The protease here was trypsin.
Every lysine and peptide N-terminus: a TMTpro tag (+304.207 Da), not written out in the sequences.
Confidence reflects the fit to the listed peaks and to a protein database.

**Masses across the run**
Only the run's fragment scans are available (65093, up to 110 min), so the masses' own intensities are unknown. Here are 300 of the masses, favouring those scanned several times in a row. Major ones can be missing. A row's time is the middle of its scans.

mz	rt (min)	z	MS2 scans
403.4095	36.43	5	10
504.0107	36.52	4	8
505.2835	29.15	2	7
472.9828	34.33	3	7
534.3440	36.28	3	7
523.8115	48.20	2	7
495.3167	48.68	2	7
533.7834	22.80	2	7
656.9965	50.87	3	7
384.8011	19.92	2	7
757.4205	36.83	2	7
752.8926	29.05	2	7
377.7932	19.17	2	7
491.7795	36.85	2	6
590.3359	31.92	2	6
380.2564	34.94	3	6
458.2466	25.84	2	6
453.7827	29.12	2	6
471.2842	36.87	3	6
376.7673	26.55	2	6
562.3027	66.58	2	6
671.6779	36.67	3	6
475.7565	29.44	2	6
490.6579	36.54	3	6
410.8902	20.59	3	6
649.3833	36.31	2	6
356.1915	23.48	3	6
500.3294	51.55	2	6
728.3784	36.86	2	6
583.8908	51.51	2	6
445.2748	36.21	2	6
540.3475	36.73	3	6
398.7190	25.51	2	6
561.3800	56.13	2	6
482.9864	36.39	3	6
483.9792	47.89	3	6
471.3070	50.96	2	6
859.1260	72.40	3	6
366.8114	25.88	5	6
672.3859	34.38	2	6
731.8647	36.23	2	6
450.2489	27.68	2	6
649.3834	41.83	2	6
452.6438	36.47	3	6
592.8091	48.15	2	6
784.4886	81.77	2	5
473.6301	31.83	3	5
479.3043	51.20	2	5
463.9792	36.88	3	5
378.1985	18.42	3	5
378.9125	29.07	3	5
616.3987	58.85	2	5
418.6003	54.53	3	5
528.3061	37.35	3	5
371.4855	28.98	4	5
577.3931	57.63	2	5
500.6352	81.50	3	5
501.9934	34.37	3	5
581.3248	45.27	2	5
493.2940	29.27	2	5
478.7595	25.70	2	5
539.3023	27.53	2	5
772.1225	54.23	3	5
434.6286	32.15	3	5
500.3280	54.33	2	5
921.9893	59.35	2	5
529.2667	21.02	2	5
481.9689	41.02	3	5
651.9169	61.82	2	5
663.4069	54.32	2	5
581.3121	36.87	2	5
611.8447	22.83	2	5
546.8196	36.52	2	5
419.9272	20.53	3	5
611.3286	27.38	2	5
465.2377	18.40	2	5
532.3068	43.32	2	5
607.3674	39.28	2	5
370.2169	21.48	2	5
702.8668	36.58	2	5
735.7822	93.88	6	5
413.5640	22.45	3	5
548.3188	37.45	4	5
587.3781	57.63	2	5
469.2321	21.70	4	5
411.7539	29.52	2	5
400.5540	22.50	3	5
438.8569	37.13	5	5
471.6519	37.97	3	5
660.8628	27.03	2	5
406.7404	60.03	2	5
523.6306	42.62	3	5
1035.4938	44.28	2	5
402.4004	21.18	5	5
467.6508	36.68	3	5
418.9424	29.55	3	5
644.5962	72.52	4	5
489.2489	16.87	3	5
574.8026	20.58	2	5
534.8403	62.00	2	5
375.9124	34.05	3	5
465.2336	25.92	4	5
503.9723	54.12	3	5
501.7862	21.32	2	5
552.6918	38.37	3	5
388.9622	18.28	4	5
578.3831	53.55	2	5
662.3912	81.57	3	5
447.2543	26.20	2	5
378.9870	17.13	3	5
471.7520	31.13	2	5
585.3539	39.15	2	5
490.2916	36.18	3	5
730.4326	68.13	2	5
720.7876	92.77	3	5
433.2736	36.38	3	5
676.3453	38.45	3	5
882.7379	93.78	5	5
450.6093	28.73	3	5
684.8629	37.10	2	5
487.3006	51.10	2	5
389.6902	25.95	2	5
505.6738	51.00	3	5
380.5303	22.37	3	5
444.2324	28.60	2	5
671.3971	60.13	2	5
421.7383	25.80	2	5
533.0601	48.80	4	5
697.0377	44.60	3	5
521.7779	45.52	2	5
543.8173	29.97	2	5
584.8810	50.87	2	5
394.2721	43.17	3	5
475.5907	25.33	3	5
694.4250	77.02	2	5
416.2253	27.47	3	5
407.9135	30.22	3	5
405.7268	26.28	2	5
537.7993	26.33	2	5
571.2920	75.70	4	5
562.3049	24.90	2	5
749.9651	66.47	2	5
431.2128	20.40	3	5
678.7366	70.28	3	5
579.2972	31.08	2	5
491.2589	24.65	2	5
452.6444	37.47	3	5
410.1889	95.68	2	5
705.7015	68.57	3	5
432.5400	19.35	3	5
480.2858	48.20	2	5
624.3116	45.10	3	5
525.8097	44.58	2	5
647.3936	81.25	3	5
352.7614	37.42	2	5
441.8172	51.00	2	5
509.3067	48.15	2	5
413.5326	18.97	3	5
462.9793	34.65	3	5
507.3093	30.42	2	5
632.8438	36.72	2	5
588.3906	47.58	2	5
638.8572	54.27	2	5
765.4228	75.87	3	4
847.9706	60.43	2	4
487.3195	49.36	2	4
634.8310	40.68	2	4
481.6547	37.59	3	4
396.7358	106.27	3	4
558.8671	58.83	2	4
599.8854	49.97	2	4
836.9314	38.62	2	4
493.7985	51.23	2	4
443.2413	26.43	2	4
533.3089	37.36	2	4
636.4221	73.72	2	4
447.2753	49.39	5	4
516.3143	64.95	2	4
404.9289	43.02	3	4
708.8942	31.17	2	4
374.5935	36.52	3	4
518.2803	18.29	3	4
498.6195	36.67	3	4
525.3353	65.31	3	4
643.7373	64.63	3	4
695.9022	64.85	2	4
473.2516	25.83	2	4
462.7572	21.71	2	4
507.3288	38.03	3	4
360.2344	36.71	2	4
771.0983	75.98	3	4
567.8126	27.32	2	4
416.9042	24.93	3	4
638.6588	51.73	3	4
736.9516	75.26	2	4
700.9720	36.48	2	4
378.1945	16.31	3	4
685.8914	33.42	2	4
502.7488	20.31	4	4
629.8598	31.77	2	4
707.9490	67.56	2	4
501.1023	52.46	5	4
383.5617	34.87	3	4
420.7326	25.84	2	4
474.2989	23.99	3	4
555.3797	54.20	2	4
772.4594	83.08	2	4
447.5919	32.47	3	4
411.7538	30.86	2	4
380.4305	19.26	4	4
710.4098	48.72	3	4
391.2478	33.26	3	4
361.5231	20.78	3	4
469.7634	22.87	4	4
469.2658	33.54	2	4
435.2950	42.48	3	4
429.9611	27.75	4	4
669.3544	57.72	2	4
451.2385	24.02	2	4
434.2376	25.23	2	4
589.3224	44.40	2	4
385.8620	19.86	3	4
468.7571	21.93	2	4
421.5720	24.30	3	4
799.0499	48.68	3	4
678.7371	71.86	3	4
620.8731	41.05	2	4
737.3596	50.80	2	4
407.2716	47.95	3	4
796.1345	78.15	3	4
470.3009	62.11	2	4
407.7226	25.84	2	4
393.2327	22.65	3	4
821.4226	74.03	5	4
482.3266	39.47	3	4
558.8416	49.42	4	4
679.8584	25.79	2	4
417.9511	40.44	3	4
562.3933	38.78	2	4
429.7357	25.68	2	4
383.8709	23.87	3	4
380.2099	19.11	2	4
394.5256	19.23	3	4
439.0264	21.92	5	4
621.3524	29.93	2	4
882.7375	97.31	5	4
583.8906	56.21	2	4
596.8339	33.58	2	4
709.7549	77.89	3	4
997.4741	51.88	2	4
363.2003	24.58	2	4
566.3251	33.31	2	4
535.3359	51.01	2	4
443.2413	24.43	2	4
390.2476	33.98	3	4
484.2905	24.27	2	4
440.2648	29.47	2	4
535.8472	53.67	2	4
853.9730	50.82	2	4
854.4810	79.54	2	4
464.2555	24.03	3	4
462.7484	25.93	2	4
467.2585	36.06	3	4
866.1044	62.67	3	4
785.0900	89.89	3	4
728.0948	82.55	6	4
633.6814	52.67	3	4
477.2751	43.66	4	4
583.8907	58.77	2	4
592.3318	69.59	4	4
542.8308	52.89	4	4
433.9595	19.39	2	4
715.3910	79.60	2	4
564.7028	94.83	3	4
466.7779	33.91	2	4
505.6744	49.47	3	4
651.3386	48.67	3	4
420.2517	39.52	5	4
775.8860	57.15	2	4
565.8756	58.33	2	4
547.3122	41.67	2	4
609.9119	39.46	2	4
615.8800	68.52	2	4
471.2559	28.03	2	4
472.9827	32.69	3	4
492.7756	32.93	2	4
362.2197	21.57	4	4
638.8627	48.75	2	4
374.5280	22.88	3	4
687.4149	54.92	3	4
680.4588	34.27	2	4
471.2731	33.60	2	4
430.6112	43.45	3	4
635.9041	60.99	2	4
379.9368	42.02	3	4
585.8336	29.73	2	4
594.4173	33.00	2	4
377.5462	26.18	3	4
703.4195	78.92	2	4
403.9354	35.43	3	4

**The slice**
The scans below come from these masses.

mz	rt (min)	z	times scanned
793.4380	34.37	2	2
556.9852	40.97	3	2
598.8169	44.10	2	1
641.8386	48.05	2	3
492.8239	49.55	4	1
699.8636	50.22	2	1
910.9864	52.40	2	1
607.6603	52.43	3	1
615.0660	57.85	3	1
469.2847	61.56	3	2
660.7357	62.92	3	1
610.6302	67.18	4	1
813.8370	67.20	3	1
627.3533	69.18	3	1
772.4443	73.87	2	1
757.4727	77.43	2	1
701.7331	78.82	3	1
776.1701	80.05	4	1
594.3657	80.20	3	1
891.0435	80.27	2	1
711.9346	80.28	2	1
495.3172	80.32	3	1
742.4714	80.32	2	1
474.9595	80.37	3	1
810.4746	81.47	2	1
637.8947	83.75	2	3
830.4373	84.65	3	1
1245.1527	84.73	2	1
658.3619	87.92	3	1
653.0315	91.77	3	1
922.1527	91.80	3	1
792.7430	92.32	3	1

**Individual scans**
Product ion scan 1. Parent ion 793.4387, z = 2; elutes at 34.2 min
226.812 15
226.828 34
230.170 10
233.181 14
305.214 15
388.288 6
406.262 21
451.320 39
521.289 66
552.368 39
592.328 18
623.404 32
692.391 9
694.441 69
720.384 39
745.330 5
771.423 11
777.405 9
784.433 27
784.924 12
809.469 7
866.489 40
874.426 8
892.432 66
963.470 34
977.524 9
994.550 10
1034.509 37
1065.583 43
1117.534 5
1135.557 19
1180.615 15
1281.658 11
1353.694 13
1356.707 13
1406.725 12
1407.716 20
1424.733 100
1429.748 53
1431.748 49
First choice: TDAQGDAATK
Certainty: high
Interpreted peaks:
226.812 15 unknown
226.828 34 unknown
230.170 10 unknown
233.181 14 unknown
305.214 15 tag ion
388.288 6 unknown
406.262 21 b1
451.320 39 y1
521.289 66 b2
552.368 39 y2
592.328 18 b3
623.404 32 y3
692.391 9 a4
694.441 69 y4
720.384 39 b4
745.330 5 unknown
771.423 11 unknown
777.405 9 b5
784.433 27 prec-H2O^2+
784.924 12 prec-NH3^2+
809.469 7 y5
866.489 40 y6
874.426 8 b6-H2O
892.432 66 b6
963.470 34 b7
977.524 9 y7-NH3
994.550 10 y7
1034.509 37 b8
1065.583 43 y8
1117.534 5 b9-H2O
1135.557 19 b9
1180.615 15 y9
1281.658 11 unknown
1353.694 13 unknown
1356.707 13 unknown
1406.725 12 unknown
1407.716 20 unknown
1424.733 100 unknown
1429.748 53 unknown
1431.748 49 unknown

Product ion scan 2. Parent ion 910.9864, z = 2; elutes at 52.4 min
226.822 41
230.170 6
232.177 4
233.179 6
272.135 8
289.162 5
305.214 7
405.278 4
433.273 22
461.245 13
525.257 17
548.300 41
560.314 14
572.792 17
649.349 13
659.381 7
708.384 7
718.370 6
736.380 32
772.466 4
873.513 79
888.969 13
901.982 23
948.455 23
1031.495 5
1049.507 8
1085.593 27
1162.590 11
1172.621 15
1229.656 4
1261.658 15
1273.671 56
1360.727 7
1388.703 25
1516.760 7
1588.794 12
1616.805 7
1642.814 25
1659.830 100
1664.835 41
First choice: QDTSPDTLVVTANR
Certainty: high
Interpreted peaks:
226.822 41 unknown
230.170 6 unknown
232.177 4 unknown
233.179 6 unknown
272.135 8 y2-NH3
289.162 5 y2
305.214 7 tag ion
405.278 4 a1
433.273 22 b1
461.245 13 y4
525.257 17 unknown
548.300 41 b2
560.314 14 y5
572.792 17 unknown
649.349 13 b3
659.381 7 y6
708.384 7 a4
718.370 6 b4-H2O
736.380 32 b4
772.466 4 y7
873.513 79 y8
888.969 13 unknown
901.982 23 prec-H2O^2+
948.455 23 b6
1031.495 5 b7-H2O
1049.507 8 b7
1085.593 27 y10
1162.590 11 b8
1172.621 15 y11
1229.656 4 unknown
1261.658 15 b9
1273.671 56 y12
1360.727 7 b10
1388.703 25 y13
1516.760 7 unknown
1588.794 12 unknown
1616.805 7 unknown
1642.814 25 unknown
1659.830 100 unknown
1664.835 41 unknown

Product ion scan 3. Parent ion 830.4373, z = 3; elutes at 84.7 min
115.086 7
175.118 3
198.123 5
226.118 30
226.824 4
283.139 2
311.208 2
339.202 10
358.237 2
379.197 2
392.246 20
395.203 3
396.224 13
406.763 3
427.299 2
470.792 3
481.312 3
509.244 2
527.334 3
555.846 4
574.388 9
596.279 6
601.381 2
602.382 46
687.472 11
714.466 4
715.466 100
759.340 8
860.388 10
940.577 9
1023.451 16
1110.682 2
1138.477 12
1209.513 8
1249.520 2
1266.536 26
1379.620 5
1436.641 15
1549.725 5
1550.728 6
First choice: SPLLPQLGLGADYTYSNGYR
Certainty: high
Interpreted peaks:
115.086 7 unknown
175.118 3 y1
198.123 5 internal-PQ-CO
226.118 30 internal-PQ
226.824 4 unknown
283.139 2 unknown
311.208 2 unknown
339.202 10 internal-LPQ
358.237 2 unknown
379.197 2 unknown
392.246 20 b1
395.203 3 y3
396.224 13 internal-PQLG
406.763 3 unknown
427.299 2 unknown
470.792 3 unknown
481.312 3 unknown
509.244 2 y4
527.334 3 unknown
555.846 4 unknown
574.388 9 a3
596.279 6 y5
601.381 2 unknown
602.382 46 b3
687.472 11 a4
714.466 4 unknown
715.466 100 b4
759.340 8 y6
860.388 10 y7
940.577 9 b6
1023.451 16 y8
1110.682 2 b8
1138.477 12 y9
1209.513 8 y10
1249.520 2 y11-NH3
1266.536 26 y11
1379.620 5 y12
1436.641 15 y13
1549.725 5 y14
1550.728 6 y14 13C

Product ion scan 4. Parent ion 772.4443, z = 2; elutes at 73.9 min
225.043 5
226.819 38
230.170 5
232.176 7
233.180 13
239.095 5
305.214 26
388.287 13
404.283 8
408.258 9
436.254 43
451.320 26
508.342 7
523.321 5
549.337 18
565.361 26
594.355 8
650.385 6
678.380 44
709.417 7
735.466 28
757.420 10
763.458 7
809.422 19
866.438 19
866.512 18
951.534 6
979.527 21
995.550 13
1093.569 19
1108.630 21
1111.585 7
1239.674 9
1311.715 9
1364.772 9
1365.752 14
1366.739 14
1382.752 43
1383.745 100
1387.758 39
First choice: MLEMGLNK
Certainty: high
Interpreted peaks:
225.043 5 unknown
226.819 38 unknown
230.170 5 unknown
232.176 7 unknown
233.180 13 unknown
239.095 5 unknown
305.214 26 tag ion
388.287 13 unknown
404.283 8 unknown
408.258 9 a1
436.254 43 b1
451.320 26 y1
508.342 7 unknown
523.321 5 unknown
549.337 18 b2
565.361 26 y2
594.355 8 unknown
650.385 6 a3
678.380 44 b3
709.417 7 unknown
735.466 28 y4
757.420 10 unknown
763.458 7 unknown
809.422 19 b4
866.438 19 b5
866.512 18 y5
951.534 6 a6
979.527 21 b6
995.550 13 y6
1093.569 19 b7
1108.630 21 y7
1111.585 7 unknown
1239.674 9 unknown
1311.715 9 unknown
1364.772 9 unknown
1365.752 14 unknown
1366.739 14 unknown
1382.752 43 unknown
1383.745 100 unknown
1387.758 39 unknown

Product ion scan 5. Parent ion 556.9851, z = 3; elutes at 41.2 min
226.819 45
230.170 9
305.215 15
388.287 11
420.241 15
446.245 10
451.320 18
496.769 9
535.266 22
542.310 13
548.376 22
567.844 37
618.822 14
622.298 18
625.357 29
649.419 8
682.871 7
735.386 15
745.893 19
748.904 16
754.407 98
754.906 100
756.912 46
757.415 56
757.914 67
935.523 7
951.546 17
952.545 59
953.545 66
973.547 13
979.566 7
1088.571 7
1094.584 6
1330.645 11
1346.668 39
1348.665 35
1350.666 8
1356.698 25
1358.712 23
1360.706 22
First choice: DDSLRETPK
Certainty: high
Interpreted peaks:
226.819 45 unknown
230.170 9 unknown
305.215 15 tag ion
388.287 11 unknown
420.241 15 b1
446.245 10 b5^2+
451.320 18 y1
496.769 9 unknown
535.266 22 b2
542.310 13 unknown
548.376 22 y2
567.844 37 y7^2+
618.822 14 unknown
622.298 18 b3
625.357 29 y8^2+
649.419 8 y3
682.871 7 unknown
735.386 15 b4
745.893 19 unknown
748.904 16 unknown
754.407 98 unknown
754.906 100 unknown
756.912 46 unknown
757.415 56 unknown
757.914 67 unknown
935.523 7 unknown
951.546 17 unknown
952.545 59 unknown
953.545 66 unknown
973.547 13 unknown
979.566 7 unknown
1088.571 7 unknown
1094.584 6 unknown
1330.645 11 unknown
1346.668 39 unknown
1348.665 35 unknown
1350.666 8 unknown
1356.698 25 unknown
1358.712 23 unknown
1360.706 22 unknown

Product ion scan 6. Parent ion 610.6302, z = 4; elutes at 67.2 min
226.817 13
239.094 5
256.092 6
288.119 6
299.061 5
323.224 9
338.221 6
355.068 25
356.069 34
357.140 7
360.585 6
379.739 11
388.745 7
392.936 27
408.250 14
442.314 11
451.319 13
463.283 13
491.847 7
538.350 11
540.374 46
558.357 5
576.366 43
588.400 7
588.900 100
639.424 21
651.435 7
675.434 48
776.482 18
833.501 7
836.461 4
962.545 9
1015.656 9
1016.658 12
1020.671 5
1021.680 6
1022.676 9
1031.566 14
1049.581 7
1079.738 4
First choice: ASIVTGESLTPPVKK
Certainty: high
Interpreted peaks:
226.817 13 unknown
239.094 5 unknown
256.092 6 unknown
288.119 6 internal-TGE
299.061 5 unknown
323.224 9 unknown
338.221 6 unknown
355.068 25 unknown
356.069 34 unknown
357.140 7 unknown
360.585 6 y4^3+
379.739 11 unknown
388.745 7 unknown
392.936 27 y5^3+
408.250 14 unknown
442.314 11 y2^2+
451.319 13 y1
463.283 13 b2
491.847 7 y3^2+
538.350 11 unknown
540.374 46 y4^2+
558.357 5 b3-H2O
576.366 43 b3
588.400 7 unknown
588.900 100 y5^2+
639.424 21 y6^2+
651.435 7 unknown
675.434 48 b4
776.482 18 b5
833.501 7 b6
836.461 4 unknown
962.545 9 b7
1015.656 9 unknown
1016.658 12 unknown
1020.671 5 unknown
1021.680 6 unknown
1022.676 9 unknown
1031.566 14 b8-H2O
1049.581 7 b8
1079.738 4 y4

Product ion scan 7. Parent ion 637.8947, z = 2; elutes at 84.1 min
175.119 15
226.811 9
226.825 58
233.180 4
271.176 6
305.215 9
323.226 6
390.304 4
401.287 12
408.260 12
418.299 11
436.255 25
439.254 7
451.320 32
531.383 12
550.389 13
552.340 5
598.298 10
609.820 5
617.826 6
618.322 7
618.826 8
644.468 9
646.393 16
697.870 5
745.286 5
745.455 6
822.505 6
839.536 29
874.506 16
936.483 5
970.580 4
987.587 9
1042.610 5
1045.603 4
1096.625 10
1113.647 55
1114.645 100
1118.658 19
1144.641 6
First choice: MPLVEIIR
Certainty: high
Interpreted peaks:
175.119 15 y1
226.811 9 unknown
226.825 58 unknown
233.180 4 unknown
271.176 6 y2-NH3
305.215 9 tag ion
323.226 6 unknown
390.304 4 unknown
401.287 12 y3
408.260 12 a1
418.299 11 unknown
436.255 25 b1
439.254 7 internal-PLVE
451.320 32 unknown
531.383 12 unknown
550.389 13 unknown
552.340 5 internal-PLVEI
598.298 10 unknown
609.820 5 unknown
617.826 6 unknown
618.322 7 unknown
618.826 8 unknown
644.468 9 unknown
646.393 16 b3
697.870 5 unknown
745.286 5 unknown
745.455 6 b4
822.505 6 y7-NH3
839.536 29 y7
874.506 16 b5
936.483 5 unknown
970.580 4 unknown
987.587 9 b6
1042.610 5 unknown
1045.603 4 unknown
1096.625 10 unknown
1113.647 55 unknown
1114.645 100 unknown
1118.658 19 unknown
1144.641 6 unknown

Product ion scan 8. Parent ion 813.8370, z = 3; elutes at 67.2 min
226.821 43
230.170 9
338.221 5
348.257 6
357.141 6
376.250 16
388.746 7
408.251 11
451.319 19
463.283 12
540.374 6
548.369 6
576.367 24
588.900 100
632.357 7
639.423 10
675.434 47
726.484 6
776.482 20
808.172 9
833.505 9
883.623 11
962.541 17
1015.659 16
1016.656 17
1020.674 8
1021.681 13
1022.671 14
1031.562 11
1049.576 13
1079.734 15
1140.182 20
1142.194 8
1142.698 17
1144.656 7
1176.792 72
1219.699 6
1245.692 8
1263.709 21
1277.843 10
Same neutral mass as scan 6, at another charge and at about the same time. The peaks in common include scan 6's b6, b7, b8, y1, y4, y4^2+, y5^2+ and y6^2+.
First choice: ASIVTGESLTPPVKK
Certainty: high
Interpreted peaks:
226.821 43 unknown
230.170 9 unknown
338.221 5 unknown
348.257 6 a1
357.141 6 unknown
376.250 16 b1
388.746 7 unknown
408.251 11 unknown
451.319 19 y1
463.283 12 b2
540.374 6 y4^2+
548.369 6 a3
576.367 24 b3
588.900 100 y5^2+
632.357 7 unknown
639.423 10 y6^2+
675.434 47 b4
726.484 6 internal-PPVK
776.482 20 b5
808.172 9 unknown
833.505 9 b6
883.623 11 y2
962.541 17 b7
1015.659 16 unknown
1016.656 17 unknown
1020.674 8 unknown
1021.681 13 unknown
1022.671 14 unknown
1031.562 11 b8-H2O
1049.576 13 b8
1079.734 15 y4
1140.182 20 unknown
1142.194 8 unknown
1142.698 17 unknown
1144.656 7 b9-H2O
1176.792 72 y5
1219.699 6 unknown
1245.692 8 b10-H2O
1263.709 21 b10
1277.843 10 y6

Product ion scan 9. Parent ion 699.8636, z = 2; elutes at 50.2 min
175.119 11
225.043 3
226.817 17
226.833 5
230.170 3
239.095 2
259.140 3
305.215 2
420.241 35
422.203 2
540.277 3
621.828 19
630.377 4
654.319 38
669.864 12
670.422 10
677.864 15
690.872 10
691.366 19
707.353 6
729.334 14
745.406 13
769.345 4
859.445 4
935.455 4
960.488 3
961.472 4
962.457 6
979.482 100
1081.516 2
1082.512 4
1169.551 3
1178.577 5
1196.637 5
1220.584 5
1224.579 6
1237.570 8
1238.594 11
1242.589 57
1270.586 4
First choice: DPLDNTYTR
Certainty: high
Interpreted peaks:
175.119 11 y1
225.043 3 unknown
226.817 17 unknown
226.833 5 unknown
230.170 3 unknown
239.095 2 unknown
259.140 3 y2-NH3
305.215 2 tag ion
420.241 35 b1
422.203 2 y3-NH3
540.277 3 y4
621.828 19 unknown
630.377 4 b3
654.319 38 y5
669.864 12 unknown
670.422 10 unknown
677.864 15 unknown
690.872 10 unknown
691.366 19 unknown
707.353 6 unknown
729.334 14 unknown
745.406 13 b4
769.345 4 y6
859.445 4 b5
935.455 4 unknown
960.488 3 b6
961.472 4 y8-H2O
962.457 6 y8-NH3
979.482 100 y8
1081.516 2 unknown
1082.512 4 unknown
1169.551 3 unknown
1178.577 5 unknown
1196.637 5 unknown
1220.584 5 unknown
1224.579 6 unknown
1237.570 8 unknown
1238.594 11 unknown
1242.589 57 unknown
1270.586 4 unknown

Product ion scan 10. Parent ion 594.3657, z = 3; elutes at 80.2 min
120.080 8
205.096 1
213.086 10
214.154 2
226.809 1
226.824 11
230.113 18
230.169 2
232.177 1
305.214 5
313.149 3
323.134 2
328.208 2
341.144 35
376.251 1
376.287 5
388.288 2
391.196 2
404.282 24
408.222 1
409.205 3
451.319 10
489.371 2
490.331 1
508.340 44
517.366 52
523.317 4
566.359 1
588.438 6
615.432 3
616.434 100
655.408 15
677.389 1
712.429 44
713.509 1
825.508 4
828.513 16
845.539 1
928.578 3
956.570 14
First choice: VIVPDQIGFGK
Certainty: high
Interpreted peaks:
120.080 8 imm. F
205.096 1 internal-GF
213.086 10 internal-PD
214.154 2 unknown
226.809 1 unknown
226.824 11 unknown
230.113 18 unknown
230.169 2 unknown
232.177 1 unknown
305.214 5 tag ion
313.149 3 unknown
323.134 2 unknown
328.208 2 y3^2+
341.144 35 internal-PDQ
376.251 1 unknown
376.287 5 a1
388.288 2 unknown
391.196 2 unknown
404.282 24 b1
408.222 1 unknown
409.205 3 unknown
451.319 10 y1
489.371 2 a2
490.331 1 y2-H2O
508.340 44 y2
517.366 52 b2
523.317 4 unknown
566.359 1 unknown
588.438 6 a3
615.432 3 unknown
616.434 100 b3
655.408 15 y3
677.389 1 unknown
712.429 44 y4
713.509 1 unknown
825.508 4 y5
828.513 16 b5
845.539 1 unknown
928.578 3 a6
956.570 14 b6

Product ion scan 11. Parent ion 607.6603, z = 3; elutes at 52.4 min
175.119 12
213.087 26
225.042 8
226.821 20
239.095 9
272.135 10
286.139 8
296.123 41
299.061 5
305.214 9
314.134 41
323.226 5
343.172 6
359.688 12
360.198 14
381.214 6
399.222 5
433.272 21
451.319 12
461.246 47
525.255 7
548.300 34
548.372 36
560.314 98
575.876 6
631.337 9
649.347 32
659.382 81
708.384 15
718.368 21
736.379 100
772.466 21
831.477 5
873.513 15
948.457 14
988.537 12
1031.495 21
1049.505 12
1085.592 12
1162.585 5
Same neutral mass as scan 2, in a different charge state and at about the same time. The peaks in common include scan 2's b7, b8, y4, y5, y6, y7, y8 and y10.
First choice: QDTSPDTLVVTANR
Certainty: high
Interpreted peaks:
175.119 12 y1
213.087 26 internal-PD
225.042 8 unknown
226.821 20 unknown
239.095 9 unknown
272.135 10 y2-NH3
286.139 8 internal-TSP
296.123 41 internal-PDT-H2O
299.061 5 unknown
305.214 9 tag ion
314.134 41 internal-PDT
323.226 5 unknown
343.172 6 y3-NH3
359.688 12 unknown
360.198 14 y3
381.214 6 unknown
399.222 5 unknown
433.272 21 b1
451.319 12 unknown
461.246 47 y4
525.255 7 unknown
548.300 34 b2
548.372 36 unknown
560.314 98 y5
575.876 6 unknown
631.337 9 b3-H2O
649.347 32 b3
659.382 81 y6
708.384 15 a4
718.368 21 b4-H2O
736.379 100 b4
772.466 21 y7
831.477 5 unknown
873.513 15 y8
948.457 14 b6
988.537 12 y9
1031.495 21 b7-H2O
1049.505 12 b7
1085.592 12 y10
1162.585 5 b8

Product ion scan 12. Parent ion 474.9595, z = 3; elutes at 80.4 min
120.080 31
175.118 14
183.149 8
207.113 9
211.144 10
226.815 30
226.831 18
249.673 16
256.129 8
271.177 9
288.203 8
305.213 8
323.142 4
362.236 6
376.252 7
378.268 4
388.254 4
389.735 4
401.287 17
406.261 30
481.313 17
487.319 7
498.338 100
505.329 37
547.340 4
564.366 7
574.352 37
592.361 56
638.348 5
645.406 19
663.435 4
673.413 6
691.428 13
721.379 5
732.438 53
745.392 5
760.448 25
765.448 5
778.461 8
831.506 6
First choice: TVSVSFPIIR
Certainty: high
Interpreted peaks:
120.080 31 imm. F
175.118 14 y1
183.149 8 internal-PI-CO
207.113 9 unknown
211.144 10 internal-PI
226.815 30 unknown
226.831 18 unknown
249.673 16 y4^2+
256.129 8 unknown
271.177 9 y2-NH3
288.203 8 y2
305.213 8 tag ion
323.142 4 unknown
362.236 6 unknown
376.252 7 unknown
378.268 4 a1
388.254 4 unknown
389.735 4 unknown
401.287 17 y3
406.261 30 b1
481.313 17 y4-NH3
487.319 7 b2-H2O
498.338 100 y4
505.329 37 b2
547.340 4 unknown
564.366 7 a3
574.352 37 b3-H2O
592.361 56 b3
638.348 5 unknown
645.406 19 y5
663.435 4 a4
673.413 6 b4-H2O
691.428 13 b4
721.379 5 unknown
732.438 53 y6
745.392 5 unknown
760.448 25 b5-H2O
765.448 5 unknown
778.461 8 b5
831.506 6 y7

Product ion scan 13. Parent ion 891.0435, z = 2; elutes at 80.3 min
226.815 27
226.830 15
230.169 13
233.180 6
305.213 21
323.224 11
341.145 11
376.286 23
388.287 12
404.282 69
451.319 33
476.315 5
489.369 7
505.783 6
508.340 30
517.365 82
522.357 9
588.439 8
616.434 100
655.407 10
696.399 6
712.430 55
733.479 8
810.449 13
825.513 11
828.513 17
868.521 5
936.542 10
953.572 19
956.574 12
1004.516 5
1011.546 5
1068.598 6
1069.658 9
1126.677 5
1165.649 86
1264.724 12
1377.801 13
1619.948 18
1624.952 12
Same neutral mass as scan 10, in a different charge state and at about the same time. The peaks in common include scan 10's b3, b5, b6, y1, y2, y3, y4 and y5.
First choice: VIVPDQIGFGK
Certainty: high
Interpreted peaks:
226.815 27 unknown
226.830 15 unknown
230.169 13 unknown
233.180 6 unknown
305.213 21 tag ion
323.224 11 unknown
341.145 11 internal-PDQ
376.286 23 a1
388.287 12 unknown
404.282 69 b1
451.319 33 y1
476.315 5 unknown
489.369 7 a2
505.783 6 unknown
508.340 30 y2
517.365 82 b2
522.357 9 unknown
588.439 8 a3
616.434 100 b3
655.407 10 y3
696.399 6 unknown
712.430 55 y4
733.479 8 unknown
810.449 13 unknown
825.513 11 y5
828.513 17 b5
868.521 5 unknown
936.542 10 y6-NH3
953.572 19 y6
956.574 12 b6
1004.516 5 unknown
1011.546 5 unknown
1068.598 6 y7
1069.658 9 b7
1126.677 5 b8
1165.649 86 y8
1264.724 12 y9
1377.801 13 y10
1619.948 18 unknown
1624.952 12 unknown

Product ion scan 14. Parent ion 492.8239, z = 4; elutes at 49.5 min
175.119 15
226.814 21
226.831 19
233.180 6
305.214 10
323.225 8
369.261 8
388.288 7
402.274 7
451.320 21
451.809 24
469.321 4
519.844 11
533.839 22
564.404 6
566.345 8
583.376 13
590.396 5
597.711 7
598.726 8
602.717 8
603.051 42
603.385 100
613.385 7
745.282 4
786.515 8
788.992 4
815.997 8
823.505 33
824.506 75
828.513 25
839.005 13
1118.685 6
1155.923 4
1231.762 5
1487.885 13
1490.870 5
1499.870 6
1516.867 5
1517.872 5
First choice: KISEVPVKR
Certainty: high
Interpreted peaks:
175.119 15 y1
226.814 21 unknown
226.831 19 unknown
233.180 6 unknown
305.214 10 tag ion
323.225 8 unknown
369.261 8 b1^2+
388.288 7 unknown
402.274 7 y4^2+
451.320 21 unknown
451.809 24 y5^2+
469.321 4 b3^2+
519.844 11 unknown
533.839 22 b4^2+
564.404 6 unknown
566.345 8 unknown
583.376 13 b5^2+
590.396 5 y2-NH3
597.711 7 unknown
598.726 8 b8^3+
602.717 8 unknown
603.051 42 unknown
603.385 100 unknown
613.385 7 unknown
745.282 4 unknown
786.515 8 y4-NH3
788.992 4 unknown
815.997 8 unknown
823.505 33 unknown
824.506 75 unknown
828.513 25 unknown
839.005 13 unknown
1118.685 6 y7
1155.923 4 unknown
1231.762 5 y8
1487.885 13 unknown
1490.870 5 unknown
1499.870 6 unknown
1516.867 5 unknown
1517.872 5 unknown

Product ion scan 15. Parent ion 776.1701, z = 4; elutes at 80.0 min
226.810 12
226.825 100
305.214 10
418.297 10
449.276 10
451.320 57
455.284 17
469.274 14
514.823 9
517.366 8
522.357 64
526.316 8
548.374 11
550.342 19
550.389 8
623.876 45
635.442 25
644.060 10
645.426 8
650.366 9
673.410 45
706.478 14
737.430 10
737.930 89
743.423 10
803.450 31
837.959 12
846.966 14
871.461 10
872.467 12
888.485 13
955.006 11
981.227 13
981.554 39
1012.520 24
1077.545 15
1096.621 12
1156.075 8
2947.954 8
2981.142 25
First choice: SKGFAFVEMSTDDEAATAIAK
Certainty: high
Interpreted peaks:
226.810 12 unknown
226.825 100 unknown
305.214 10 tag ion
418.297 10 unknown
449.276 10 unknown
451.320 57 y1
455.284 17 unknown
469.274 14 unknown
514.823 9 b4^2+
517.366 8 unknown
522.357 64 y2
526.316 8 unknown
548.374 11 unknown
550.342 19 b5^2+
550.389 8 unknown
623.876 45 b6^2+
635.442 25 y3
644.060 10 unknown
645.426 8 unknown
650.366 9 unknown
673.410 45 b7^2+
706.478 14 y4
737.430 10 unknown
737.930 89 b8^2+
743.423 10 unknown
803.450 31 b9^2+
837.959 12 b10-H2O^2+
846.966 14 b10^2+
871.461 10 unknown
872.467 12 unknown
888.485 13 b11-H2O^2+
955.006 11 b12^2+
981.227 13 unknown
981.554 39 unknown
1012.520 24 b13^2+
1077.545 15 unknown
1096.621 12 unknown
1156.075 8 unknown
2947.954 8 unknown
2981.142 25 unknown

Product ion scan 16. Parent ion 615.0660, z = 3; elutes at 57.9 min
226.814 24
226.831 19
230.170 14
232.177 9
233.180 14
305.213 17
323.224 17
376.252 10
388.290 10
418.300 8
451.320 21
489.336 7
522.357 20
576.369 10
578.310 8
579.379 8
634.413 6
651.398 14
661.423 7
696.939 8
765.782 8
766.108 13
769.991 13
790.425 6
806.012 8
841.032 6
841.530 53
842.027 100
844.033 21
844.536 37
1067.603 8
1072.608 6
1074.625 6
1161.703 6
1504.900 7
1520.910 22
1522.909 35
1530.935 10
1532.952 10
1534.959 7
First choice: LAKETLGAK
Certainty: fairly high
Interpreted peaks:
226.814 24 unknown
226.831 19 unknown
230.170 14 unknown
232.177 9 unknown
233.180 14 unknown
305.213 17 tag ion
323.224 17 unknown
376.252 10 unknown
388.290 10 unknown
418.300 8 b1
451.320 21 y1
489.336 7 b2
522.357 20 y2
576.369 10 b5^2+
578.310 8 unknown
579.379 8 y3
634.413 6 unknown
651.398 14 unknown
661.423 7 b7^2+
696.939 8 b8^2+
765.782 8 unknown
766.108 13 unknown
769.991 13 unknown
790.425 6 unknown
806.012 8 unknown
841.032 6 unknown
841.530 53 unknown
842.027 100 unknown
844.033 21 unknown
844.536 37 unknown
1067.603 8 unknown
1072.608 6 unknown
1074.625 6 unknown
1161.703 6 unknown
1504.900 7 unknown
1520.910 22 unknown
1522.909 35 unknown
1530.935 10 unknown
1532.952 10 unknown
1534.959 7 unknown

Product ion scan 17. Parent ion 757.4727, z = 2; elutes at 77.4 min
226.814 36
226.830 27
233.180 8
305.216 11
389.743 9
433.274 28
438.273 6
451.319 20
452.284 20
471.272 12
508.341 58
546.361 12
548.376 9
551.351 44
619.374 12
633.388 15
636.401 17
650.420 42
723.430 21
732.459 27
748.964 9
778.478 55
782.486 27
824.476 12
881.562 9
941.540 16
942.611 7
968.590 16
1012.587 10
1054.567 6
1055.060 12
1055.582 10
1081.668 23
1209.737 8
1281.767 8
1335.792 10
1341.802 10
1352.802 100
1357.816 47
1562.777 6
First choice: QLSVPIVQLGR
Certainty: high
Interpreted peaks:
226.814 36 unknown
226.830 27 unknown
233.180 8 unknown
305.216 11 tag ion
389.743 9 unknown
433.274 28 b1
438.273 6 internal-PIVQ
451.319 20 unknown
452.284 20 unknown
471.272 12 unknown
508.341 58 unknown
546.361 12 b2
548.376 9 unknown
551.351 44 unknown
619.374 12 unknown
633.388 15 b3
636.401 17 unknown
650.420 42 unknown
723.430 21 unknown
732.459 27 b4
748.964 9 prec-NH3^2+
778.478 55 unknown
782.486 27 y7
824.476 12 unknown
881.562 9 y8
941.540 16 unknown
942.611 7 b6
968.590 16 y9
1012.587 10 unknown
1054.567 6 unknown
1055.060 12 unknown
1055.582 10 unknown
1081.668 23 y10
1209.737 8 unknown
1281.767 8 unknown
1335.792 10 unknown
1341.802 10 unknown
1352.802 100 unknown
1357.816 47 unknown
1562.777 6 unknown
Likely interfering peptide: FVVQYATDSMTSQGK (3+, m/z 757.40): 451.319 is y1 | 508.341 is y2 | 551.351 is b2 | 636.401 is y3 | 650.420 is b3 | 723.430 is y4 | 778.478 is b4 | 824.476 is y5 | 941.540 is b5 | 1012.587 is b6

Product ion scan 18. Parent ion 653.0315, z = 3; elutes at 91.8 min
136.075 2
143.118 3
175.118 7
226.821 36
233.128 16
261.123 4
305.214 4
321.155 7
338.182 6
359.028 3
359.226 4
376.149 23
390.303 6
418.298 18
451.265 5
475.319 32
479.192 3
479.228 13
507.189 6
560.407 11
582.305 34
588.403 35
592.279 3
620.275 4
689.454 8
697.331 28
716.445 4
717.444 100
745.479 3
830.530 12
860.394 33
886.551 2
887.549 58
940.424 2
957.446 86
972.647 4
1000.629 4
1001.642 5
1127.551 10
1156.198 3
First choice: IGLELGLPYDMLYR
Certainty: high
Interpreted peaks:
136.075 2 imm. Y
143.118 3 unknown
175.118 7 y1
226.821 36 unknown
233.128 16 internal-PY-CO
261.123 4 internal-PY
305.214 4 tag ion
321.155 7 y2-NH3
338.182 6 y2
359.028 3 unknown
359.226 4 unknown
376.149 23 internal-PYD
390.303 6 a1
418.298 18 b1
451.265 5 y3
475.319 32 b2
479.192 3 unknown
479.228 13 y7^2+
507.189 6 internal-PYDM
560.407 11 a3
582.305 34 y4
588.403 35 b3
592.279 3 unknown
620.275 4 internal-PYDML
689.454 8 a4
697.331 28 y5
716.445 4 unknown
717.444 100 b4
745.479 3 unknown
830.530 12 b5
860.394 33 y6
886.551 2 unknown
887.549 58 b6
940.424 2 y7-NH3
957.446 86 y7
972.647 4 unknown
1000.629 4 b7
1001.642 5 unknown
1127.551 10 y9
1156.198 3 unknown

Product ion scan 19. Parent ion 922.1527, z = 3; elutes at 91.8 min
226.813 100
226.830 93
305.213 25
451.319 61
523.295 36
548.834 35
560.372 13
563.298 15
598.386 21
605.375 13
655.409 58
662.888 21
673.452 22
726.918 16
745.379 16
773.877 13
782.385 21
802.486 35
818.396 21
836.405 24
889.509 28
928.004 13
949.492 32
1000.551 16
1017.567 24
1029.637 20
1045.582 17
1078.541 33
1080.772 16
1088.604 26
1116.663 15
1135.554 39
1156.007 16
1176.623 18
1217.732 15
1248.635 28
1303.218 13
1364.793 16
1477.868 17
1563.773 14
First choice: EEWSLEGLNNSLAQSFGFK
Certainty: high
Interpreted peaks:
226.813 100 unknown
226.830 93 unknown
305.213 25 tag ion
451.319 61 y1
523.295 36 unknown
548.834 35 unknown
560.372 13 unknown
563.298 15 b2
598.386 21 y2
605.375 13 unknown
655.409 58 y3
662.888 21 unknown
673.452 22 unknown
726.918 16 unknown
745.379 16 unknown
773.877 13 unknown
782.385 21 unknown
802.486 35 unknown
818.396 21 b4-H2O
836.405 24 b4
889.509 28 y5
928.004 13 unknown
949.492 32 b5
1000.551 16 y6-NH3
1017.567 24 y6
1029.637 20 unknown
1045.582 17 unknown
1078.541 33 b6
1080.772 16 unknown
1088.604 26 y7
1116.663 15 unknown
1135.554 39 b7
1156.007 16 unknown
1176.623 18 unknown
1217.732 15 unknown
1248.635 28 b8
1303.218 13 unknown
1364.793 16 unknown
1477.868 17 unknown
1563.773 14 b11
Likely interfering peptide: LAALENEMIIFTSPDLKPR (3+, m/z 922.86): 560.372 is b3 | 673.452 is b4 | 1029.637 is y6 | 1045.582 is b7 | 1116.663 is y7 | 1176.623 is b8 | 1477.868 is y10

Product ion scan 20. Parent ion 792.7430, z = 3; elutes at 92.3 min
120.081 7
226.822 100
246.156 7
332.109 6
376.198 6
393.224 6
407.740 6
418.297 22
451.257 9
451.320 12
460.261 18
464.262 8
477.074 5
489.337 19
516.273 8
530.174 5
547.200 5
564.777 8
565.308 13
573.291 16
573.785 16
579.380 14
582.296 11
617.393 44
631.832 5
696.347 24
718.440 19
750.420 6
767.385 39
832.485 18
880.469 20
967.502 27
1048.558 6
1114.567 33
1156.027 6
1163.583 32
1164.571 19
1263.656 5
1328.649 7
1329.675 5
First choice: LAQTNSEDVFSLAMTAFAR
Certainty: high
Interpreted peaks:
120.081 7 imm. F
226.822 100 unknown
246.156 7 y2
332.109 6 internal-SED
376.198 6 y3-NH3
393.224 6 y3
407.740 6 unknown
418.297 22 b1
451.257 9 unknown
451.320 12 unknown
460.261 18 unknown
464.262 8 y4
477.074 5 unknown
489.337 19 b2
516.273 8 unknown
530.174 5 unknown
547.200 5 unknown
564.777 8 unknown
565.308 13 y5
573.291 16 unknown
573.785 16 unknown
579.380 14 unknown
582.296 11 unknown
617.393 44 b3
631.832 5 unknown
696.347 24 y6
718.440 19 b4
750.420 6 unknown
767.385 39 y7
832.485 18 b5
880.469 20 y8
967.502 27 y9
1048.558 6 b7
1114.567 33 y10
1156.027 6 unknown
1163.583 32 b8
1164.571 19 unknown
1263.656 5 unknown
1328.649 7 unknown
1329.675 5 unknown

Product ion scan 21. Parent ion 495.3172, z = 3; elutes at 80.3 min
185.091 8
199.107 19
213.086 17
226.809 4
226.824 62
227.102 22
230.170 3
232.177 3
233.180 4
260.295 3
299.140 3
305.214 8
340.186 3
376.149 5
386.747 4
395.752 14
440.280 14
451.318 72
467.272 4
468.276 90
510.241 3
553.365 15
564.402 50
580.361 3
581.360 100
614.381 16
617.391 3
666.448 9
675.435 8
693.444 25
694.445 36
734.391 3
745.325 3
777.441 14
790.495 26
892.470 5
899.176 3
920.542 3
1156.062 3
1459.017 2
First choice: YIIPELK
Certainty: high
Interpreted peaks:
185.091 8 unknown
199.107 19 internal-PE-CO
213.086 17 unknown
226.809 4 unknown
226.824 62 unknown
227.102 22 internal-PE
230.170 3 unknown
232.177 3 unknown
233.180 4 unknown
260.295 3 unknown
299.140 3 unknown
305.214 8 tag ion
340.186 3 internal-IPE
376.149 5 unknown
386.747 4 y4-H2O^2+
395.752 14 y4^2+
440.280 14 a1
451.318 72 y1
467.272 4 unknown
468.276 90 b1
510.241 3 unknown
553.365 15 a2
564.402 50 y2
580.361 3 unknown
581.360 100 b2
614.381 16 unknown
617.391 3 unknown
666.448 9 a3
675.435 8 y3-H2O
693.444 25 y3
694.445 36 b3
734.391 3 unknown
745.325 3 unknown
777.441 14 unknown
790.495 26 y4
892.470 5 unknown
899.176 3 unknown
920.542 3 b5
1156.062 3 unknown
1459.017 2 unknown

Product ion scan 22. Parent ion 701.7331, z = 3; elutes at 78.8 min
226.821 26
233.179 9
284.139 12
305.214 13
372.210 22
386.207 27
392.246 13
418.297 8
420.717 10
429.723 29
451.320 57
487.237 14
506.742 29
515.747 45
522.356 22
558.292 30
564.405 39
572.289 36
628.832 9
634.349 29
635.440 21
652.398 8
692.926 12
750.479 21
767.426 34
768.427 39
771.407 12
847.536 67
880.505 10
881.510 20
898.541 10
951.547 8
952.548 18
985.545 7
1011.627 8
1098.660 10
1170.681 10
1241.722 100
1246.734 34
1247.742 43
First choice: GTNGHSN[Deamidated]GIIPWLK
Certainty: high
Interpreted peaks:
226.821 26 unknown
233.179 9 unknown
284.139 12 internal-PW
305.214 13 tag ion
372.210 22 unknown
386.207 27 b5^2+
392.246 13 unknown
418.297 8 unknown
420.717 10 b6-H2O^2+
429.723 29 b6^2+
451.320 57 y1
487.237 14 b7^2+
506.742 29 b8-H2O^2+
515.747 45 b8^2+
522.356 22 unknown
558.292 30 unknown
564.405 39 y2
572.289 36 b9^2+
628.832 9 b10^2+
634.349 29 b4
635.440 21 unknown
652.398 8 unknown
692.926 12 unknown
750.479 21 y3
767.426 34 unknown
768.427 39 unknown
771.407 12 b5
847.536 67 y4
880.505 10 unknown
881.510 20 unknown
898.541 10 unknown
951.547 8 unknown
952.548 18 unknown
985.545 7 unknown
1011.627 8 unknown
1098.660 10 unknown
1170.681 10 unknown
1241.722 100 unknown
1246.734 34 unknown
1247.742 43 unknown

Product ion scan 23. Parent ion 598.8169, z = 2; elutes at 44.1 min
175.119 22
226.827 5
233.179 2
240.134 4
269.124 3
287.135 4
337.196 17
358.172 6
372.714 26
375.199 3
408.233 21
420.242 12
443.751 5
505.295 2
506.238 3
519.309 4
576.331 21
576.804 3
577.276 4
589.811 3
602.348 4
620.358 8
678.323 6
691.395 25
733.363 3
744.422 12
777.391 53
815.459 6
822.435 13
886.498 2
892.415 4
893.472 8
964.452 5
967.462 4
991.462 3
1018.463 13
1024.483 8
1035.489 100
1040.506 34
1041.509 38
First choice: DVTAMAER
Certainty: high
Interpreted peaks:
175.119 22 y1
226.827 5 unknown
233.179 2 unknown
240.134 4 unknown
269.124 3 unknown
287.135 4 y2-NH3
337.196 17 unknown
358.172 6 y3-NH3
372.714 26 unknown
375.199 3 y3
408.233 21 unknown
420.242 12 b1
443.751 5 unknown
505.295 2 unknown
506.238 3 y4
519.309 4 b2
576.331 21 unknown
576.804 3 unknown
577.276 4 y5
589.811 3 prec-H2O^2+
602.348 4 b3-H2O
620.358 8 b3
678.323 6 y6
691.395 25 b4
733.363 3 unknown
744.422 12 unknown
777.391 53 y7
815.459 6 unknown
822.435 13 b5
886.498 2 unknown
892.415 4 unknown
893.472 8 b6
964.452 5 unknown
967.462 4 unknown
991.462 3 unknown
1018.463 13 unknown
1024.483 8 unknown
1035.489 100 unknown
1040.506 34 unknown
1041.509 38 unknown

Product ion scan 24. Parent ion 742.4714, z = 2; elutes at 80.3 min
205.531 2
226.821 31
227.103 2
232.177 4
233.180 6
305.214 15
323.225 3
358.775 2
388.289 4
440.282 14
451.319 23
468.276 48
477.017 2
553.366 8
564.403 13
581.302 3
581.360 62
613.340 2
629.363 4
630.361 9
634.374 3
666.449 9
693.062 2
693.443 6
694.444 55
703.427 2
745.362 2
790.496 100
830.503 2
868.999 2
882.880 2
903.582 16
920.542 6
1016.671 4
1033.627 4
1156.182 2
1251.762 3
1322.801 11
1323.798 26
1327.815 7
Same neutral mass as scan 21, at another charge and at about the same time. The peaks in common include that scan's b1, b2, b3, b5, y1, y2, y3 and y4.
First choice: YIIPELK
Certainty: high
Interpreted peaks:
205.531 2 unknown
226.821 31 unknown
227.103 2 internal-PE
232.177 4 unknown
233.180 6 unknown
305.214 15 tag ion
323.225 3 unknown
358.775 2 unknown
388.289 4 unknown
440.282 14 a1
451.319 23 y1
468.276 48 b1
477.017 2 unknown
553.366 8 a2
564.403 13 y2
581.302 3 unknown
581.360 62 b2
613.340 2 unknown
629.363 4 unknown
630.361 9 unknown
634.374 3 unknown
666.449 9 a3
693.062 2 unknown
693.443 6 y3
694.444 55 b3
703.427 2 unknown
745.362 2 unknown
790.496 100 y4
830.503 2 unknown
868.999 2 unknown
882.880 2 unknown
903.582 16 y5
920.542 6 b5
1016.671 4 y6
1033.627 4 b6
1156.182 2 unknown
1251.762 3 unknown
1322.801 11 unknown
1323.798 26 unknown
1327.815 7 unknown

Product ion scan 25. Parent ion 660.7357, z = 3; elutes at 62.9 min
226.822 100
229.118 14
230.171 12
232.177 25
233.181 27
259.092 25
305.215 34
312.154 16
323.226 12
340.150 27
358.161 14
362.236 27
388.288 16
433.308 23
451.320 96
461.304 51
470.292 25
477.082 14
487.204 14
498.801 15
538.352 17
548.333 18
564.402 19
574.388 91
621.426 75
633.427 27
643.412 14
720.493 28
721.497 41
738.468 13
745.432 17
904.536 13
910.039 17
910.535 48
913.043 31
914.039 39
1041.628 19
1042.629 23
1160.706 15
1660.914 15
First choice: SKN[Deamidated]GVFSISK
Certainty: high
Interpreted peaks:
226.822 100 unknown
229.118 14 unknown
230.171 12 unknown
232.177 25 unknown
233.181 27 unknown
259.092 25 unknown
305.215 34 tag ion
312.154 16 unknown
323.226 12 unknown
340.150 27 unknown
358.161 14 unknown
362.236 27 unknown
388.288 16 unknown
433.308 23 y1-H2O
451.320 96 y1
461.304 51 unknown
470.292 25 b3^2+
477.082 14 unknown
487.204 14 unknown
498.801 15 b4^2+
538.352 17 y2
548.333 18 b5^2+
564.402 19 unknown
574.388 91 unknown
621.426 75 unknown
633.427 27 y3-H2O
643.412 14 unknown
720.493 28 unknown
721.497 41 unknown
738.468 13 y4
745.432 17 unknown
904.536 13 unknown
910.039 17 unknown
910.535 48 unknown
913.043 31 unknown
914.039 39 unknown
1041.628 19 y7
1042.629 23 y7 13C
1160.706 15 unknown
1660.914 15 unknown

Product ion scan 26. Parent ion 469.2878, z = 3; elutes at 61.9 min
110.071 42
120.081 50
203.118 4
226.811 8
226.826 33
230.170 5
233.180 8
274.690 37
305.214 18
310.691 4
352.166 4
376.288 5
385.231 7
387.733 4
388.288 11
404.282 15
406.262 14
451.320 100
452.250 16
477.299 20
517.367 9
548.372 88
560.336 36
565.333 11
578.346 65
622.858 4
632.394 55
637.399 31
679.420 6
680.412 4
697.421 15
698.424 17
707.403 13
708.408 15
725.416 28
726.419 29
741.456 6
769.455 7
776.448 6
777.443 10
First choice: no confident match

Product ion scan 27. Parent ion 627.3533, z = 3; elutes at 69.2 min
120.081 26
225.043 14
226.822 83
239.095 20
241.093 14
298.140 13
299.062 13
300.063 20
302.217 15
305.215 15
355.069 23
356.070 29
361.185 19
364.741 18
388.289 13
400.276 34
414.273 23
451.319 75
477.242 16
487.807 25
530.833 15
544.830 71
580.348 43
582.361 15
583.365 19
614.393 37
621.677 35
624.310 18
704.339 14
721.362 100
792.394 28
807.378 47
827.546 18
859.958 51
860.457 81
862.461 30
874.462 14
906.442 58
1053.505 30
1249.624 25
First choice: RGIPVFNAPFSNTR
Certainty: high
Interpreted peaks:
120.081 26 imm. F
225.043 14 unknown
226.822 83 unknown
239.095 20 unknown
241.093 14 unknown
298.140 13 unknown
299.062 13 unknown
300.063 20 unknown
302.217 15 unknown
305.215 15 tag ion
355.069 23 unknown
356.070 29 unknown
361.185 19 y6^2+
364.741 18 b4^2+
388.289 13 unknown
400.276 34 unknown
414.273 23 b5^2+
451.319 75 unknown
477.242 16 y4
487.807 25 b6^2+
530.833 15 unknown
544.830 71 b7^2+
580.348 43 b8^2+
582.361 15 unknown
583.365 19 unknown
614.393 37 b3-NH3
621.677 35 prec-NH3^3+
624.310 18 y5
704.339 14 y6-NH3
721.362 100 y6
792.394 28 y7
807.378 47 unknown
827.546 18 b5
859.958 51 unknown
860.457 81 unknown
862.461 30 unknown
874.462 14 unknown
906.442 58 y8
1053.505 30 y9
1249.624 25 y11

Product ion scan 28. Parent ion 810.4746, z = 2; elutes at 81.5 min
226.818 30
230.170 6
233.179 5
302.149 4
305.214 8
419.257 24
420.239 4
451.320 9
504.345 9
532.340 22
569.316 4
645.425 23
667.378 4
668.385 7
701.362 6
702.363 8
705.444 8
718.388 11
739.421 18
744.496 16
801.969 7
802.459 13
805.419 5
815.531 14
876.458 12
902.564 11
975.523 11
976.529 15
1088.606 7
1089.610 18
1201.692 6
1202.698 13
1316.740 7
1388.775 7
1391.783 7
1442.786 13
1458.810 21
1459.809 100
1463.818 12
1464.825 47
First choice: NLLVASPGFLER
Certainty: high
Interpreted peaks:
226.818 30 unknown
230.170 6 unknown
233.179 5 unknown
302.149 4 internal-PGF
305.214 8 tag ion
419.257 24 b1
420.239 4 unknown
451.320 9 unknown
504.345 9 a2
532.340 22 b2
569.316 4 unknown
645.425 23 b3
667.378 4 unknown
668.385 7 unknown
701.362 6 y6-NH3
702.363 8 unknown
705.444 8 unknown
718.388 11 y6
739.421 18 unknown
744.496 16 b4
801.969 7 prec-NH3^2+
802.459 13 unknown
805.419 5 y7
815.531 14 b5
876.458 12 y8
902.564 11 b6
975.523 11 y9
976.529 15 unknown
1088.606 7 y10
1089.610 18 unknown
1201.692 6 y11
1202.698 13 unknown
1316.740 7 unknown
1388.775 7 unknown
1391.783 7 unknown
1442.786 13 unknown
1458.810 21 unknown
1459.809 100 unknown
1463.818 12 unknown
1464.825 47 unknown

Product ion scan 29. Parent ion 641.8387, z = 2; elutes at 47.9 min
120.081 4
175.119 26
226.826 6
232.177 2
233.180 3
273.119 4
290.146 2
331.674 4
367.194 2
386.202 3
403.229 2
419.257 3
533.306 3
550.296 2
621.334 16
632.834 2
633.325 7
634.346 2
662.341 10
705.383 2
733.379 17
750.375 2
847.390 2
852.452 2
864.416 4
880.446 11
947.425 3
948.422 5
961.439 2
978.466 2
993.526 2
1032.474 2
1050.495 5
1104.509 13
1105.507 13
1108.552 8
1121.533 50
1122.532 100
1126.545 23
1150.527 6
First choice: NNEAFLDR
Certainty: high
Interpreted peaks:
120.081 4 imm. F
175.119 26 y1
226.826 6 unknown
232.177 2 unknown
233.180 3 unknown
273.119 4 y2-NH3
290.146 2 y2
331.674 4 unknown
367.194 2 unknown
386.202 3 y3-NH3
403.229 2 y3
419.257 3 b1
533.306 3 unknown
550.296 2 y4
621.334 16 y5
632.834 2 prec-H2O^2+
633.325 7 prec-NH3^2+
634.346 2 a3
662.341 10 b3
705.383 2 a4
733.379 17 b4
750.375 2 y6
847.390 2 y7-NH3
852.452 2 a5
864.416 4 y7
880.446 11 b5
947.425 3 unknown
948.422 5 unknown
961.439 2 unknown
978.466 2 unknown
993.526 2 b6
1032.474 2 unknown
1050.495 5 unknown
1104.509 13 unknown
1105.507 13 unknown
1108.552 8 b7
1121.533 50 unknown
1122.532 100 unknown
1126.545 23 unknown
1150.527 6 unknown

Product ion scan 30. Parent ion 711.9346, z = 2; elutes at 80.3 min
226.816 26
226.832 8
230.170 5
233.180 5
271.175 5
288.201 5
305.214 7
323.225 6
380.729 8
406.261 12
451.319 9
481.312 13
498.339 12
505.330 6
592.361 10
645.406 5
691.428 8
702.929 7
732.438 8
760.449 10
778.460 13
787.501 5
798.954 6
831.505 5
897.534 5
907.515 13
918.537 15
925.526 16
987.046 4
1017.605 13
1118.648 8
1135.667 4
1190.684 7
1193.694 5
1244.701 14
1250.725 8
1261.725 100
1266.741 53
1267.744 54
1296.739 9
Same neutral mass as scan 12, in a different charge state and at about the same time. The peaks in common include that scan's b3, b4, b5, y2, y4, y5, y6 and y7.
First choice: TVSVSFPIIR
Certainty: high
Interpreted peaks:
226.816 26 unknown
226.832 8 unknown
230.170 5 unknown
233.180 5 unknown
271.175 5 y2-NH3
288.201 5 y2
305.214 7 tag ion
323.225 6 unknown
380.729 8 unknown
406.261 12 b1
451.319 9 unknown
481.312 13 y4-NH3
498.339 12 y4
505.330 6 b2
592.361 10 b3
645.406 5 y5
691.428 8 b4
702.929 7 prec-H2O^2+
732.438 8 y6
760.449 10 b5-H2O
778.460 13 b5
787.501 5 unknown
798.954 6 unknown
831.505 5 y7
897.534 5 a6
907.515 13 b6-H2O
918.537 15 y8
925.526 16 b6
987.046 4 unknown
1017.605 13 y9
1118.648 8 unknown
1135.667 4 b8
1190.684 7 unknown
1193.694 5 unknown
1244.701 14 unknown
1250.725 8 unknown
1261.725 100 unknown
1266.741 53 unknown
1267.744 54 unknown
1296.739 9 unknown

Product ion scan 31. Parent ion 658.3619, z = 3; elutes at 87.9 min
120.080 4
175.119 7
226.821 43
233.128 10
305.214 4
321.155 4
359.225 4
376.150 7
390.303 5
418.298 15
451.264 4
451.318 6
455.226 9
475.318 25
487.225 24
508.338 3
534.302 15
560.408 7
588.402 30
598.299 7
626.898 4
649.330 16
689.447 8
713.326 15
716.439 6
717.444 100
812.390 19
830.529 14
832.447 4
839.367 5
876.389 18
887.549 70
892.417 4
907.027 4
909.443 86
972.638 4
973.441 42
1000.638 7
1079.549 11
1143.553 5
Compared with scan 18, this peptide measures about 15.99 Da heavier. Recurring here: scan 18's b2, b3, b4, b5, b6, b7, y1 and y3. Shifted by that mass, divided by the ion's charge: that scan's y4 to 598.299, y5 to 713.326, y6 to 876.389, y7 to 973.441, y7^2+ to 487.225.
First choice: IGLELGLPYDM[Oxidation]LYR
Certainty: high
Interpreted peaks:
120.080 4 unknown
175.119 7 y1
226.821 43 unknown
233.128 10 unknown
305.214 4 tag ion
321.155 4 y2-NH3
359.225 4 unknown
376.150 7 internal-PYD
390.303 5 a1
418.298 15 b1
451.264 4 y3
451.318 6 unknown
455.226 9 y7-CH4SO^2+
475.318 25 b2
487.225 24 y7^2+
508.338 3 unknown
534.302 15 y4-CH4SO
560.408 7 a3
588.402 30 b3
598.299 7 y4
626.898 4 unknown
649.330 16 y5-CH4SO
689.447 8 a4
713.326 15 y5
716.439 6 unknown
717.444 100 b4
812.390 19 y6-CH4SO
830.529 14 b5
832.447 4 unknown
839.367 5 unknown
876.389 18 y6
887.549 70 b6
892.417 4 unknown
907.027 4 unknown
909.443 86 y7-CH4SO
972.638 4 a7
973.441 42 y7
1000.638 7 b7
1079.549 11 y9-CH4SO
1143.553 5 y9

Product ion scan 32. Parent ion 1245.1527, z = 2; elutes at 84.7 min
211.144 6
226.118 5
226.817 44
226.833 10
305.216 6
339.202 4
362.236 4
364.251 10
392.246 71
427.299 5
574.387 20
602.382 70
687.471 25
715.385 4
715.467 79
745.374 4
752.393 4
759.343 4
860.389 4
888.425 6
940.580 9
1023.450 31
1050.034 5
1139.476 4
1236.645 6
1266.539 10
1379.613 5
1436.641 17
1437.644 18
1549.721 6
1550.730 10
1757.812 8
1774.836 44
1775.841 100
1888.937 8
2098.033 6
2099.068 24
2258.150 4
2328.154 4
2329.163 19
Same neutral mass as scan 3, in a different charge state and at about the same time. The peaks in common include scan 3's b6, y6, y7, y8, y11, y12, y13 and y14.
First choice: SPLLPQLGLGADYTYSNGYR
Certainty: high
Interpreted peaks:
211.144 6 internal-PL
226.118 5 internal-PQ
226.817 44 unknown
226.833 10 unknown
305.216 6 tag ion
339.202 4 internal-LPQ
362.236 4 unknown
364.251 10 a1
392.246 71 b1
427.299 5 unknown
574.387 20 a3
602.382 70 b3
687.471 25 a4
715.385 4 unknown
715.467 79 b4
745.374 4 unknown
752.393 4 unknown
759.343 4 y6
860.389 4 y7
888.425 6 unknown
940.580 9 b6
1023.450 31 y8
1050.034 5 unknown
1139.476 4 unknown
1236.645 6 prec-NH3^2+
1266.539 10 y11
1379.613 5 y12
1436.641 17 y13
1437.644 18 y13 13C
1549.721 6 y14
1550.730 10 y14 13C
1757.812 8 y16-NH3
1774.836 44 y16
1775.841 100 unknown
1888.937 8 unknown
2098.033 6 unknown
2099.068 24 unknown
2258.150 4 unknown
2328.154 4 unknown
2329.163 19 unknown

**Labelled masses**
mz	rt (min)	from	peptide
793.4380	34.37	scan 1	TDAQGDAATK
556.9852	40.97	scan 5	DDSLRETPK
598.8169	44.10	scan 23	DVTAMAER
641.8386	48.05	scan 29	NNEAFLDR
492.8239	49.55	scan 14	KISEVPVKR
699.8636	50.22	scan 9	DPLDNTYTR
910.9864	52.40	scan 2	QDTSPDTLVVTANR
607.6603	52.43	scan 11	QDTSPDTLVVTANR
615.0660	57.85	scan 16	LAKETLGAK
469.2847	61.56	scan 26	unassigned
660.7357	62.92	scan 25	SKN[Deamidated]GVFSISK
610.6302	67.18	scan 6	ASIVTGESLTPPVKK
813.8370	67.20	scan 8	ASIVTGESLTPPVKK
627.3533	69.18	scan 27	RGIPVFNAPFSNTR
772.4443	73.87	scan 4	MLEMGLNK
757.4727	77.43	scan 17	QLSVPIVQLGR
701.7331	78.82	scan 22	GTNGHSN[Deamidated]GIIPWLK
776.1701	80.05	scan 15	SKGFAFVEMSTDDEAATAIAK
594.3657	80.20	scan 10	VIVPDQIGFGK
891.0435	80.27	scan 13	VIVPDQIGFGK
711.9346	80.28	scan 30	TVSVSFPIIR
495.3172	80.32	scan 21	YIIPELK
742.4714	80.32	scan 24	YIIPELK
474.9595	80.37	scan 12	TVSVSFPIIR
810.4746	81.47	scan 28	NLLVASPGFLER
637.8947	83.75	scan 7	MPLVEIIR
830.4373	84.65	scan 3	SPLLPQLGLGADYTYSNGYR
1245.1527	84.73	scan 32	SPLLPQLGLGADYTYSNGYR
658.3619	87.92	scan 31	IGLELGLPYDM[Oxidation]LYR
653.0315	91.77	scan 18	IGLELGLPYDMLYR
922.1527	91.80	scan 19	EEWSLEGLNNSLAQSFGFK
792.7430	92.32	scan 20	LAQTNSEDVFSLAMTAFAR